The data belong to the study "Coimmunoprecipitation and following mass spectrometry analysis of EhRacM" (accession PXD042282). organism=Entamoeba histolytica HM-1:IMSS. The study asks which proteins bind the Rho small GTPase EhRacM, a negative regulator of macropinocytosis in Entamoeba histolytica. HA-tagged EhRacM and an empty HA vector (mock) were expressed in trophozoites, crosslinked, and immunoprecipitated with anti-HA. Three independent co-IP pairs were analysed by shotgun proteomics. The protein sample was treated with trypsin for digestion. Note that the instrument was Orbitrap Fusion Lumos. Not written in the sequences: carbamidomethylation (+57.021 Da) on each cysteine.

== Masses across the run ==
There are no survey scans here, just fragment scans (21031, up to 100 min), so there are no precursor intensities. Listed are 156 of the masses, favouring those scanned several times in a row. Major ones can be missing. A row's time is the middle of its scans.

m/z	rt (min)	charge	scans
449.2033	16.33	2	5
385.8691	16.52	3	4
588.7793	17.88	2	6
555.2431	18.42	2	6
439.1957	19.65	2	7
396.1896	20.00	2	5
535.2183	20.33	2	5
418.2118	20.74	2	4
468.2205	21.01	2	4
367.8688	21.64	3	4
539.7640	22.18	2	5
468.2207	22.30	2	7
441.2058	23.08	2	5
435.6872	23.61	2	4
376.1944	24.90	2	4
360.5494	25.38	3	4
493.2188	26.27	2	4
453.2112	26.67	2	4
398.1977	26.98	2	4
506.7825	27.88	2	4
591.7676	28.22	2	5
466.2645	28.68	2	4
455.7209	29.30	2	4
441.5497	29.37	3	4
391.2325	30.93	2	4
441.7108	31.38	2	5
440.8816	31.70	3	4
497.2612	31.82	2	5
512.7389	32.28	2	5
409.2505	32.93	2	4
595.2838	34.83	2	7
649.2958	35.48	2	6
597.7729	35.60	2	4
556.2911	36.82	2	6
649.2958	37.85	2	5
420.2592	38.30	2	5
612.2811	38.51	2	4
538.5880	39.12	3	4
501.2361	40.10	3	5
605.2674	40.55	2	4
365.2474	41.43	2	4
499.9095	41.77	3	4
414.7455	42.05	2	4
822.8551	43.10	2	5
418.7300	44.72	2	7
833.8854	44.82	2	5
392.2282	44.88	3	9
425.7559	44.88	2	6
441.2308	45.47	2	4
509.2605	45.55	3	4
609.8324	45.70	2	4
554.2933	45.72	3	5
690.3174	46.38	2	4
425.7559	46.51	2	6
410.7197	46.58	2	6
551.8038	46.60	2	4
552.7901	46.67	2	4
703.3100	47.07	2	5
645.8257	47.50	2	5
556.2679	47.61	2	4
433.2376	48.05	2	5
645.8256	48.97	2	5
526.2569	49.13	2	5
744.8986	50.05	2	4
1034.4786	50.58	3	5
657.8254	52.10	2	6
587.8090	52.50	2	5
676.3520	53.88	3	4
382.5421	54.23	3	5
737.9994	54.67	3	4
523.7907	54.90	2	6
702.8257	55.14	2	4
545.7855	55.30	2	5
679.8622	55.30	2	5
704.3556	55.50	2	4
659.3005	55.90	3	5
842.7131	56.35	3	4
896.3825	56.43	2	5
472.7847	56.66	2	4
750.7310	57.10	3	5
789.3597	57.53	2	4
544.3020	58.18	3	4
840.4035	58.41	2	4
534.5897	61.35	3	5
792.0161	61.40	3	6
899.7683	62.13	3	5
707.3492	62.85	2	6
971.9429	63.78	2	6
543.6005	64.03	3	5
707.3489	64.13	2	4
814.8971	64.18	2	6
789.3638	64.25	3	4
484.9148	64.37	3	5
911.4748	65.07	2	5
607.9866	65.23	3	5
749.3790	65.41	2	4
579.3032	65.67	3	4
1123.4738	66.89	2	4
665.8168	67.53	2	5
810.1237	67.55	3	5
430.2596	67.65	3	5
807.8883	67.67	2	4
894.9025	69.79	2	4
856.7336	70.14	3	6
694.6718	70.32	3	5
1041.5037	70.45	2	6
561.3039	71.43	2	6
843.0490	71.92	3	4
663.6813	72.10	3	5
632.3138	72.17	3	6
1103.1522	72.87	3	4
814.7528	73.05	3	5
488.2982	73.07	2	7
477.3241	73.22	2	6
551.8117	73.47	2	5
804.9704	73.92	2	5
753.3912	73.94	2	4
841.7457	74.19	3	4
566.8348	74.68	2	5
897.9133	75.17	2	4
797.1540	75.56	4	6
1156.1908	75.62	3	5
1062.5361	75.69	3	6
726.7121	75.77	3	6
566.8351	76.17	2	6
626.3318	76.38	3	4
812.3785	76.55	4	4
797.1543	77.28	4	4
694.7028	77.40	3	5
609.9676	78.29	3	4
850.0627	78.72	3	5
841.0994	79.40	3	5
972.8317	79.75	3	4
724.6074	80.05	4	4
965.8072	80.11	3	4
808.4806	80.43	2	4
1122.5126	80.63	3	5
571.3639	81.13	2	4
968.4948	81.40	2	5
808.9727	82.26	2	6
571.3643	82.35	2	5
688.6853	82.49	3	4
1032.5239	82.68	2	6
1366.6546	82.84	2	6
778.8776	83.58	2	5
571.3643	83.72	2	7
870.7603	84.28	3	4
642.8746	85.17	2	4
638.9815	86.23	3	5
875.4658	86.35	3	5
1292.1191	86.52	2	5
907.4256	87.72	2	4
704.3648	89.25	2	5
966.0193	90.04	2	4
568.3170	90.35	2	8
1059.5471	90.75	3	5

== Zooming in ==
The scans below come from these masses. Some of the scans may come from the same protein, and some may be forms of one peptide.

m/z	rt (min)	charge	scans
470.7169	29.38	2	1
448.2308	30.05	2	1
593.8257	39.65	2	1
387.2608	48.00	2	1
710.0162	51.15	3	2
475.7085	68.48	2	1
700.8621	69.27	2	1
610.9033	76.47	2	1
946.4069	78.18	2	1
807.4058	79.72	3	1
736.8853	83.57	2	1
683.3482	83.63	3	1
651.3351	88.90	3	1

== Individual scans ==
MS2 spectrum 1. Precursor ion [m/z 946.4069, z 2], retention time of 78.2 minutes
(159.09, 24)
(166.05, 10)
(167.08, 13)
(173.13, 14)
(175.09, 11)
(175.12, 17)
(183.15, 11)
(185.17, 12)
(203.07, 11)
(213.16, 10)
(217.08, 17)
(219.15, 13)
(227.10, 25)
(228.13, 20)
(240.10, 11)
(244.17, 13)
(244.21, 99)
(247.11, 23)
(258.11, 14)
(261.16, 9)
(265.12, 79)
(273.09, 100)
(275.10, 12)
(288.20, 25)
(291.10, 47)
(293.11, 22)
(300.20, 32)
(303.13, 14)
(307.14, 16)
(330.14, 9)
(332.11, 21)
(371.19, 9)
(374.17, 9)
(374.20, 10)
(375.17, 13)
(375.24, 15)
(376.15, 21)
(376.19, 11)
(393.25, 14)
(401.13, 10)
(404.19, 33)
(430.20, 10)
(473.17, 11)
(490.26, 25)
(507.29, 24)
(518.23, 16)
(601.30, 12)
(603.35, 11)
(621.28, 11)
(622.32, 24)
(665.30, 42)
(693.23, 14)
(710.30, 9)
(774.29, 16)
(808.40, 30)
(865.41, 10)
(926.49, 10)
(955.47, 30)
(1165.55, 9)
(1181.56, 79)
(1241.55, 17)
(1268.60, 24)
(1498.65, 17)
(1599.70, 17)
First choice: EYTDDSPEFWDNFVK
Certainty: 99%
Competing matches: none found
Assignments: y3 (393.25), y4 (507.29), y5 (622.32), y6 (808.40), y7 (955.47), y9 (1181.56), y10 (1268.60), y12 (1498.65), y13 (1599.70), b2 (293.11), y4-NH3 (490.26), b2-H2O (275.10), b3-H2O (376.15), b6-H2O (693.23), a2 (265.12), int. TDD (332.11), int. PEF (374.17), immonium W (159.09)

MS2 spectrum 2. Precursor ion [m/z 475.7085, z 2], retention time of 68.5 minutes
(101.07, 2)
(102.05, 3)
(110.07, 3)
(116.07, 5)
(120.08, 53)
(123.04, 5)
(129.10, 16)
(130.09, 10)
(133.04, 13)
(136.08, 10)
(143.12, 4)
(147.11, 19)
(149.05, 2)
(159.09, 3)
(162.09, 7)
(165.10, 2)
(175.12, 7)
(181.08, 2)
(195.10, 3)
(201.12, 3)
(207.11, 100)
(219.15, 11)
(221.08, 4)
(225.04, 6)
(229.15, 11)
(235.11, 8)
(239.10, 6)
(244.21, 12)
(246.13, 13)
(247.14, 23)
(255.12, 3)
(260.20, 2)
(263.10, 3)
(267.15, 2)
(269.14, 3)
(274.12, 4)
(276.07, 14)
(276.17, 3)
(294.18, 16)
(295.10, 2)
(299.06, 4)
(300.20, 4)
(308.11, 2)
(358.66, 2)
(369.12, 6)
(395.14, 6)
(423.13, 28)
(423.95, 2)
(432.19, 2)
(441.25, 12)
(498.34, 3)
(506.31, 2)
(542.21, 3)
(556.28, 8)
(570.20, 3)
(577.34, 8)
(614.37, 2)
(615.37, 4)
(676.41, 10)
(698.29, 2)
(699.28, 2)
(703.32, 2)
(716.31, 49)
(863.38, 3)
First choice: SFCDFFK
Certainty: 99%
Competing matches: none found
Assignments: y1 (147.11), y2 (294.18), y3 (441.25), y4 (556.28), y5 (716.31), y5^2+ (358.66), y6 (863.38), y6^2+ (432.19), b2 (235.11), b3 (395.14), y1-H2O (129.10), y1-NH3 (130.09), y2-H2O (276.17), y5-H2O (698.29), y5-NH3 (699.28), a2 (207.11), int. DF (263.10), int. CD (276.07), int. FC (308.11), int. FCD (423.13), int. FCDF (570.20), immonium F (120.08), immonium C(cam) (133.04)

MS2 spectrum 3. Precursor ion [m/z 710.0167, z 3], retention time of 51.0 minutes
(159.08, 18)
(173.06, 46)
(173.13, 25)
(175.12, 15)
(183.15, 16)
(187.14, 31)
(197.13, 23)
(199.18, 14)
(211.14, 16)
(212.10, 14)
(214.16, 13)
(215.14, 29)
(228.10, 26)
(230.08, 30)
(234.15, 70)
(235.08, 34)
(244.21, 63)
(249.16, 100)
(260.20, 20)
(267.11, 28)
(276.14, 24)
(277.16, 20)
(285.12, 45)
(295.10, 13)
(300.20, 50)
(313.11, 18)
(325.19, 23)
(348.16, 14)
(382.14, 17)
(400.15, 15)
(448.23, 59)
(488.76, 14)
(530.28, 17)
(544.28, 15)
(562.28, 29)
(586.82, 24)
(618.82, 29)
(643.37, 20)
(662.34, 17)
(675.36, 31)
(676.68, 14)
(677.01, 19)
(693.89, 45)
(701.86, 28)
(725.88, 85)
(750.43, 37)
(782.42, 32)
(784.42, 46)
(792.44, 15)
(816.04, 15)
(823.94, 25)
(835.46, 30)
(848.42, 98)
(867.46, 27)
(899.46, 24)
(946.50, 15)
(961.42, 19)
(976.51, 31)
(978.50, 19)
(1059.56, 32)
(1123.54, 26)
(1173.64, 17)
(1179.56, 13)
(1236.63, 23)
First choice: no confident match

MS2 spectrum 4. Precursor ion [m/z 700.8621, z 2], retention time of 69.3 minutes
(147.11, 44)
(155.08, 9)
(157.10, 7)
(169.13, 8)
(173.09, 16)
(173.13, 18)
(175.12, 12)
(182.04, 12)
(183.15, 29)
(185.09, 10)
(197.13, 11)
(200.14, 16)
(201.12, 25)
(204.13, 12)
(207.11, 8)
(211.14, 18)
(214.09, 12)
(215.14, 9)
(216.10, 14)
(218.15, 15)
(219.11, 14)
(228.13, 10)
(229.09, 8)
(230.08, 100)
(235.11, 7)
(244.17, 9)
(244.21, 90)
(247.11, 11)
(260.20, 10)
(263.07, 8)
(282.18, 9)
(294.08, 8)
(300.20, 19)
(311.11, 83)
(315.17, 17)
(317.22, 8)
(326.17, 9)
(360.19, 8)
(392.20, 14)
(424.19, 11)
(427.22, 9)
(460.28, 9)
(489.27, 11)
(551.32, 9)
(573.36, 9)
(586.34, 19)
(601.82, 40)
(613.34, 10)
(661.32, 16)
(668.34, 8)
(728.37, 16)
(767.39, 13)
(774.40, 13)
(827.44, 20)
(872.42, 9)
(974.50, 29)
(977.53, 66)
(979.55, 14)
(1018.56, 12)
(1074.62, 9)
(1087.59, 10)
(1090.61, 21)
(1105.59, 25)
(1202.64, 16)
First choice: YM[Oxidation]LPITDYALGK
Certainty: 99%
Competing matches: none found
Assignments: y1 (147.11), y2 (204.13), y3 (317.22), y5 (551.32), y7 (767.39), y9 (977.53), y9^2+ (489.27), y10 (1090.61), b2 (311.11), b3 (424.19), b2-CH4SO (247.11), b3-CH4SO (360.19), int. PITD (427.22), int. PITDYA (661.32)

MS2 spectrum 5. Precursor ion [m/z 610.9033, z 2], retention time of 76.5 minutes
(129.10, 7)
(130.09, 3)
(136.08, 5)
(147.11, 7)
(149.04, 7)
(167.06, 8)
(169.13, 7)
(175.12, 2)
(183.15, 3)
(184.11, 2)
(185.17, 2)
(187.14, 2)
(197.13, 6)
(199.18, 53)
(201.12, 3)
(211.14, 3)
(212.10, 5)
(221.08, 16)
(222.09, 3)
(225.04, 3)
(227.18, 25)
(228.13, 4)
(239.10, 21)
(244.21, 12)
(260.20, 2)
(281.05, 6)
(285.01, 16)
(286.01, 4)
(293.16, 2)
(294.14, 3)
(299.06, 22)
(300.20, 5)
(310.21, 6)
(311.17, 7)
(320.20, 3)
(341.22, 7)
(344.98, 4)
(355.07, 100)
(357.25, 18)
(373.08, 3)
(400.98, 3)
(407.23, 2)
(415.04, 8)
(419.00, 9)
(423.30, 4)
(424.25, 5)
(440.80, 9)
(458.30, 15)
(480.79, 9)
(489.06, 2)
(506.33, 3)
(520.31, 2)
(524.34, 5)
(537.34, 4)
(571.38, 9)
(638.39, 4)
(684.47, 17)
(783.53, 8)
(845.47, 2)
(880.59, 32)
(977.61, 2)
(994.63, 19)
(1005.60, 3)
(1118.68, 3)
First choice: LINPVLLTPLK
Certainty: 99%
Competing matches: none found
Assignments: y1 (147.11), y2 (260.20), y3 (357.25), y4 (458.30), y5 (571.38), y6 (684.47), y7 (783.53), y8 (880.59), y8^2+ (440.80), y9 (994.63), b2 (227.18), b3 (341.22), b5 (537.34), y1-H2O (129.10), y1-NH3 (130.09), y9-NH3 (977.61), b5-NH3 (520.31), a2 (199.18), int. PVL (310.21), int. NPV (311.17), int. PVLL (423.30), int. INPV (424.25), int. PVLLT (524.34)

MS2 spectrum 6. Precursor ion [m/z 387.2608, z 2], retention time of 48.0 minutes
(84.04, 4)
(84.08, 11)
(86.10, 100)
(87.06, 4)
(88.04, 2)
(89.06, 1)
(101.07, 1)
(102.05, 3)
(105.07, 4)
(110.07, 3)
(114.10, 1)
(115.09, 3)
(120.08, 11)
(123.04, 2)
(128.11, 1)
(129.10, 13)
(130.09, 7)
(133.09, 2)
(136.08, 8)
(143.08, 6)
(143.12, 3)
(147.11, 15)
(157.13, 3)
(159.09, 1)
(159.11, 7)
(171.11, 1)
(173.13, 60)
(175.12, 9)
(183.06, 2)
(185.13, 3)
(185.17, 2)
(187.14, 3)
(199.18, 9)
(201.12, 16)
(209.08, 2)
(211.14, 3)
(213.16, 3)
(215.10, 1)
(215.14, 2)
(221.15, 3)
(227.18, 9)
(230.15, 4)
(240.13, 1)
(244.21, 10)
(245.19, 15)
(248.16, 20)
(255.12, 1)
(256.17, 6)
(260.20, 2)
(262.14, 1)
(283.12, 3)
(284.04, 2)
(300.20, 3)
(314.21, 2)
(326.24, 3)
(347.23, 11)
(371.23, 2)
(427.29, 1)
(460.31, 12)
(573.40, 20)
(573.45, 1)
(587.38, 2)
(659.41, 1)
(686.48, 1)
First choice: SLIIVTK
Certainty: 99%
Competing matches: none found
Assignments: y1 (147.11), y2 (248.16), y3 (347.23), y4 (460.31), y5 (573.40), y6 (686.48), b2 (201.12), b3 (314.21), b4 (427.29), y1-H2O (129.10), y1-NH3 (130.09), y2-H2O (230.15), a2 (173.13), int. IV-CO (185.17), int. LI-CO (199.18), int. IV (213.16), int. LI (227.18), int. IIV (326.24), immonium K-NH3 (84.08), immonium L/I (86.10)

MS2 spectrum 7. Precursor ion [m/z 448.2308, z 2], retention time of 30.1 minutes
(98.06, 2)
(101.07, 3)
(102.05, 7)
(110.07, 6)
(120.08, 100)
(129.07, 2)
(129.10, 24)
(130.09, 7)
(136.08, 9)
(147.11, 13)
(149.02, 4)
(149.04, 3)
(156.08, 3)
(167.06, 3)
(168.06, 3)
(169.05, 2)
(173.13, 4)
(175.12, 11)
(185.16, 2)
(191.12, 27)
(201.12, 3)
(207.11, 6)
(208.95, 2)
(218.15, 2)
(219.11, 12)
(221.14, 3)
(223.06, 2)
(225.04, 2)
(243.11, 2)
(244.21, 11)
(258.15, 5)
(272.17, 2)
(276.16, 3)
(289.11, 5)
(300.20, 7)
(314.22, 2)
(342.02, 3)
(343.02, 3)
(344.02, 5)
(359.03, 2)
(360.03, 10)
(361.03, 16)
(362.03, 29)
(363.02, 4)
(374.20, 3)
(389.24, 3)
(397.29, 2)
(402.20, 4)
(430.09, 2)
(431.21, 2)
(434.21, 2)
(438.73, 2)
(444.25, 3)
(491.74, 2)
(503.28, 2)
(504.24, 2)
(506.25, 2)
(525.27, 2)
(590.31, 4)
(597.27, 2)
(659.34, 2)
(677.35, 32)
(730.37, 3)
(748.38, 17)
First choice: FASSNLEK
Certainty: 99%
Competing matches: none found
Assignments: y1 (147.11), y2 (276.16), y3 (389.24), y4 (503.28), y5 (590.31), y6 (677.35), y7 (748.38), b2 (219.11), y1-H2O (129.10), y1-NH3 (130.09), y2-H2O (258.15), y6-H2O (659.34), y7-H2O (730.37), a2 (191.12), int. SSN (289.11), int. SSNL (402.20), immonium E (102.05), immonium F (120.08)

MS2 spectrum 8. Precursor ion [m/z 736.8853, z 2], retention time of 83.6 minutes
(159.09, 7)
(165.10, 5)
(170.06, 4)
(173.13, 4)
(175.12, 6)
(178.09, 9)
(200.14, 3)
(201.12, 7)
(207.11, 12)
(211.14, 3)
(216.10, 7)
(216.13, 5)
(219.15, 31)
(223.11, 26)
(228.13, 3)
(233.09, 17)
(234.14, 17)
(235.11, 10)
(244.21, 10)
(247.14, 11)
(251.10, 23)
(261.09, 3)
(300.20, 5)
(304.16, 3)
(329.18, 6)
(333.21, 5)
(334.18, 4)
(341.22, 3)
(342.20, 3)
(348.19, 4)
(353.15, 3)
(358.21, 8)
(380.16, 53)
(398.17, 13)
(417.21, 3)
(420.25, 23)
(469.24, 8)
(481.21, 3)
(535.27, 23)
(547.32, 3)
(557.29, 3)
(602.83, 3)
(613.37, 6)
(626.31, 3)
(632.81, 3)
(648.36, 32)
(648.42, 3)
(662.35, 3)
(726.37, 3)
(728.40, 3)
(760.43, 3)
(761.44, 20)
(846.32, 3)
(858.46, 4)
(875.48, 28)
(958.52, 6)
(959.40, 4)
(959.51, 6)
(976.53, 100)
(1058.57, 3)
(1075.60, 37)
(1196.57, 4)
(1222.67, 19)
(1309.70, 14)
First choice: YSFVTNLLDSVSK
Certainty: 99%
Competing matches: none found
Assignments: y2 (234.14), y3 (333.21), y4 (420.25), y5 (535.27), y6 (648.36), y7 (761.44), y8 (875.48), y9 (976.53), y10 (1075.60), y11 (1222.67), y12 (1309.70), b2 (251.10), b3 (398.17), y2-H2O (216.13), y8-NH3 (858.46), y9-H2O (958.52), y9-NH3 (959.51), y10-NH3 (1058.57), y11-H2O^2+ (602.83), b2-H2O (233.09), b3-H2O (380.16), a2 (223.11), int. VT-CO (173.13), int. NL-CO (200.14), int. VT (201.12), int. SF-CO (207.11), int. TN (216.10), int. FV-CO (219.15), int. NL (228.13), int. SF (235.11), int. FV (247.14), int. TNL (329.18), int. SFV (334.18), int. NLL (341.22), int. LLD (342.20), int. FVT (348.19)

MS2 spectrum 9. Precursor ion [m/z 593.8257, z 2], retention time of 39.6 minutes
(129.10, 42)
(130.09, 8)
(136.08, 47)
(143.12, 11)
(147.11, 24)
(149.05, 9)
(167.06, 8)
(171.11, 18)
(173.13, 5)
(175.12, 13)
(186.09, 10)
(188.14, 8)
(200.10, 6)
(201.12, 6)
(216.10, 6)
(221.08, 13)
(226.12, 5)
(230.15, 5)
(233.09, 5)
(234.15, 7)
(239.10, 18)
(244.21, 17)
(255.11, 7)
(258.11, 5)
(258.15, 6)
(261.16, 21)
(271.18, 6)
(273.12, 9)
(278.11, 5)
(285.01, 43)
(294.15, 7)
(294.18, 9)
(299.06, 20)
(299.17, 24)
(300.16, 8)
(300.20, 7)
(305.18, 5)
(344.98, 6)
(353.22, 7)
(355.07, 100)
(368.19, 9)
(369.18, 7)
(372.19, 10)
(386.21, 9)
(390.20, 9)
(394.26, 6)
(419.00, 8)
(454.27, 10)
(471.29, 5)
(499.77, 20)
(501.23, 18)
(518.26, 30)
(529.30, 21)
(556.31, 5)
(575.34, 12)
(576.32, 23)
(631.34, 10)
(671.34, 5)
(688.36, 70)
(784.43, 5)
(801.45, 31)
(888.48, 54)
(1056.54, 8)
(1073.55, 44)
First choice: IGQSLGIQENK
Certainty: 99%
Competing matches: none found
Assignments: y1 (147.11), y2 (261.16), y3 (390.20), y4 (518.26), y5 (631.34), y6 (688.36), y7 (801.45), y8 (888.48), y10 (1073.55), b2 (171.11), b3 (299.17), b4 (386.21), b6 (556.31), y1-H2O (129.10), y1-NH3 (130.09), y3-H2O (372.19), y4-NH3 (501.23), y6-NH3 (671.34), y7-NH3 (784.43), y9-H2O^2+ (499.77), y10-NH3 (1056.54), b4-H2O (368.19), b4-NH3 (369.18), a2 (143.12), a3 (271.18), int. SL-CO (173.13), int. GQ (186.09), int. SL (201.12), int. QS (216.10), int. GQS-H2O (255.11), int. QE (258.11), int. SLG (258.15), int. GQS (273.12)

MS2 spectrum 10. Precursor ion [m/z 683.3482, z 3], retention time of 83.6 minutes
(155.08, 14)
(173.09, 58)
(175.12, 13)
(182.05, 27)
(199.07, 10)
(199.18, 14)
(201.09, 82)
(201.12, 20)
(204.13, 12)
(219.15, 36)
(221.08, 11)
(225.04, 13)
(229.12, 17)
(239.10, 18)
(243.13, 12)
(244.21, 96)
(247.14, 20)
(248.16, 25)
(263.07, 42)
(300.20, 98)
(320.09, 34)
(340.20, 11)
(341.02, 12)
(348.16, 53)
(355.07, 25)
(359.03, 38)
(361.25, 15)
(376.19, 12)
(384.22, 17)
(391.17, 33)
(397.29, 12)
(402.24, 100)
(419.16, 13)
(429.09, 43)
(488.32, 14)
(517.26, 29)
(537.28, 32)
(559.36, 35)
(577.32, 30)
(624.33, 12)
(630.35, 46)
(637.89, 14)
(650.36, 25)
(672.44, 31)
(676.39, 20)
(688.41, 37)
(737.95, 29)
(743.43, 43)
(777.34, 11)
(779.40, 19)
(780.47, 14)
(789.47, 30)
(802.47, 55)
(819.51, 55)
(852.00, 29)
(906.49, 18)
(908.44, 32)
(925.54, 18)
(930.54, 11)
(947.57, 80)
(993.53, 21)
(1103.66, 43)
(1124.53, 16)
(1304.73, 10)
First choice: GHTQLIEEFSYLIDPTGK
Certainty: 99%
Competing matches: none found
Assignments: y2 (204.13), y4 (402.24), y5 (517.26), y6 (630.35), y7 (743.43), y8 (906.49), y9 (993.53), b5 (537.28), b6 (650.36), b7 (779.40), b8 (908.44), y4-H2O (384.22), b10-H2O (1124.53)

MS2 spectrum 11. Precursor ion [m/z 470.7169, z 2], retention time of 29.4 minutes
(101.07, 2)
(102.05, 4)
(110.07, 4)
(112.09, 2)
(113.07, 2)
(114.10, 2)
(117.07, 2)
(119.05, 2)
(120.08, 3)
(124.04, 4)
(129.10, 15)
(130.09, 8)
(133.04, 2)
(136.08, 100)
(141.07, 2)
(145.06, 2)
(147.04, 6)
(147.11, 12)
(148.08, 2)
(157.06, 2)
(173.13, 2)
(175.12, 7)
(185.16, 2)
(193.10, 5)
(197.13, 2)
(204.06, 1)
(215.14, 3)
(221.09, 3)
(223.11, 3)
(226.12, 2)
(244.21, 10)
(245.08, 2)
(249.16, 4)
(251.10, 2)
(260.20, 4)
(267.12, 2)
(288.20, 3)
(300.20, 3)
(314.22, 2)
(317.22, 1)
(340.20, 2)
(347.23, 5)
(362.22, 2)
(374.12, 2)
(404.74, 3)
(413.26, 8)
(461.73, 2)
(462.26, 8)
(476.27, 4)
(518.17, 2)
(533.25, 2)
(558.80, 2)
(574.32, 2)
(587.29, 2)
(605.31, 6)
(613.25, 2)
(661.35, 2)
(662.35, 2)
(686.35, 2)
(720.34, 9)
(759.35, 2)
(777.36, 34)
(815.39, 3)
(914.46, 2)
First choice: YGDEESLK
Certainty: 99%
Competing matches: none found
Assignments: y1 (147.11), y2 (260.20), y3 (347.23), y4 (476.27), y5 (605.31), y6 (720.34), y7 (777.36), b2 (221.09), y1-H2O (129.10), y1-NH3 (130.09), y7-H2O (759.35), a2 (193.10), int. DE (245.08), int. DEE (374.12), immonium E (102.05), immonium Y (136.08)

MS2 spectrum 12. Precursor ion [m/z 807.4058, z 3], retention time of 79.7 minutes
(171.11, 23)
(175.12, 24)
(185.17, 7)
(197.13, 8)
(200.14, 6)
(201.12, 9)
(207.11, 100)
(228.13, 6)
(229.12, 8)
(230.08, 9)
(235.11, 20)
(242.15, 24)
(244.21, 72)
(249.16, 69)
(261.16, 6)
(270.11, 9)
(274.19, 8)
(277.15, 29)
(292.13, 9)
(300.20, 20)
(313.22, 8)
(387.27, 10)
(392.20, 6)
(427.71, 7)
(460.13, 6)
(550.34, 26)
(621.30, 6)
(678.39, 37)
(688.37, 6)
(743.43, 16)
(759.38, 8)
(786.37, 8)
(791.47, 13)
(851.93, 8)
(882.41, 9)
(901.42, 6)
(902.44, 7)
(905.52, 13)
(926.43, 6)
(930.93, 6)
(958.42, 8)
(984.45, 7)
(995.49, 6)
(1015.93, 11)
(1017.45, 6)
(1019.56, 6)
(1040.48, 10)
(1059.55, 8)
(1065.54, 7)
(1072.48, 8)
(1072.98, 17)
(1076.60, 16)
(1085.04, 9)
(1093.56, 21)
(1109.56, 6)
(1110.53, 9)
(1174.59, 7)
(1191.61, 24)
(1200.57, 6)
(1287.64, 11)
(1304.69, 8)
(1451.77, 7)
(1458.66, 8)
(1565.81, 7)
First choice: SFGPDITHNFLDGNNLQYIVR
Certainty: 99%
Competing matches: none found
Assignments: y1 (175.12), y2 (274.19), y3 (387.27), y4 (550.34), y5 (678.39), y6 (791.47), y7 (905.52), y8 (1019.56), y10 (1191.61), y11 (1304.69), y12 (1451.77), y13 (1565.81), y14^2+ (851.93), y19^2+ (1093.56), b2 (235.11), b3 (292.13), y9-NH3 (1059.55), y10-NH3 (1174.59), y19-NH3^2+ (1085.04), a2 (207.11), int. NL-CO (200.14), int. DI-CO (201.12), int. NL (228.13), int. DI (229.12), int. LQ (242.15), int. YI-CO (249.16), int. FL (261.16), int. GPD (270.11), int. YI (277.15)

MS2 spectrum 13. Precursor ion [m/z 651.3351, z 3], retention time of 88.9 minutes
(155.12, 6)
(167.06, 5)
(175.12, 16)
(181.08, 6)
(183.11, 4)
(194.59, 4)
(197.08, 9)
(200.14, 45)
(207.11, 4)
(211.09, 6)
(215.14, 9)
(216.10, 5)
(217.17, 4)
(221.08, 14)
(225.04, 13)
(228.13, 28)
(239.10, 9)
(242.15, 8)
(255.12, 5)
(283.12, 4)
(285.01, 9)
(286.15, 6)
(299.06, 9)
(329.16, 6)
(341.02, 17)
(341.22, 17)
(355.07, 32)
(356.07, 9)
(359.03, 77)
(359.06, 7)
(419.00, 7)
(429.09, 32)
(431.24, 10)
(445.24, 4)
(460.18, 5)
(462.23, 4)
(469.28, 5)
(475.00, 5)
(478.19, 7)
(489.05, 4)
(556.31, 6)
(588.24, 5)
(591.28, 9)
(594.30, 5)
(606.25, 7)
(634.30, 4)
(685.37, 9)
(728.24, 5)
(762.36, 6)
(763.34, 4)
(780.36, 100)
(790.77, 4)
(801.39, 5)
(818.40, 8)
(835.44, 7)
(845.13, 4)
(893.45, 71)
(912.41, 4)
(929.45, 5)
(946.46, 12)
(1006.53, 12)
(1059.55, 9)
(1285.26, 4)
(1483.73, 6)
First choice: NLIQSFDQIIEGYQQR
Certainty: 99%
Competing matches: none found
Assignments: y1 (175.12), y3 (431.24), y4 (594.30), y6 (780.36), y7 (893.45), y8 (1006.53), b2 (228.13), b3 (341.22), b4 (469.28), b5 (556.31), b7 (818.40), b8 (946.46), b9 (1059.55), y2-NH3 (286.15), y5-NH3 (634.30), y6-H2O (762.36), y6-NH3 (763.34), b6-H2O (685.37), b7-NH3 (801.39), a2 (200.14), int. QS (216.10), int. IQ (242.15), int. QSFD (478.19)

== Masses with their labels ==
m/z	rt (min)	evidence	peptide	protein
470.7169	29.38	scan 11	YGDEESLK	Ras GTPase-activating protein, putative (C4LYV9)
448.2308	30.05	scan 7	FASSNLEK	Ras GTPase-activating protein, putative (C4LYV9)
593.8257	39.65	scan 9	IGQSLGIQENK	Ras GTPase-activating protein, putative (C4LYV9)
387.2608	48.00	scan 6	SLIIVTK	Ras GTPase-activating protein, putative (C4LYV9)
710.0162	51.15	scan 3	unassigned	-
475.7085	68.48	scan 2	SFCDFFK	Ras GTPase-activating protein, putative (C4LYV9)
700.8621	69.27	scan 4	YM[Oxidation]LPITDYALGK	Ras GTPase-activating protein, putative (C4LYV9)
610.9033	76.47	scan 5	LINPVLLTPLK	Ras GTPase-activating protein, putative (C4LYV9)
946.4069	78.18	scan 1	EYTDDSPEFWDNFVK	Ras GTPase-activating protein, putative (C4LYV9)
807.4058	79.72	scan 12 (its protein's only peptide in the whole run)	SFGPDITHNFLDGNNLQYIVR	Serine/threonine-protein phosphatase T (C4M8I7) (rests on one peptide)
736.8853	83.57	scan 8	YSFVTNLLDSVSK	Ras GTPase-activating protein, putative (C4LYV9)
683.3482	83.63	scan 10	GHTQLIEEFSYLIDPTGK	Ras GTPase-activating protein, putative (C4LYV9)
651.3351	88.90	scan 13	NLIQSFDQIIEGYQQR	Ras GTPase-activating protein, putative (C4LYV9)

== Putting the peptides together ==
- Scans 1, 2, 4, 5, 6, 7, 8, 9, 10, 11 and 13: 11 peptides of Ras GTPase-activating protein, putative (EHI_010720, C4LYV9). These scans cover residues 34-48, 174-181, 191-201, 216-222, 239-263, 295-302, 305-311, 314-342 and 358-373 of its 439 residues.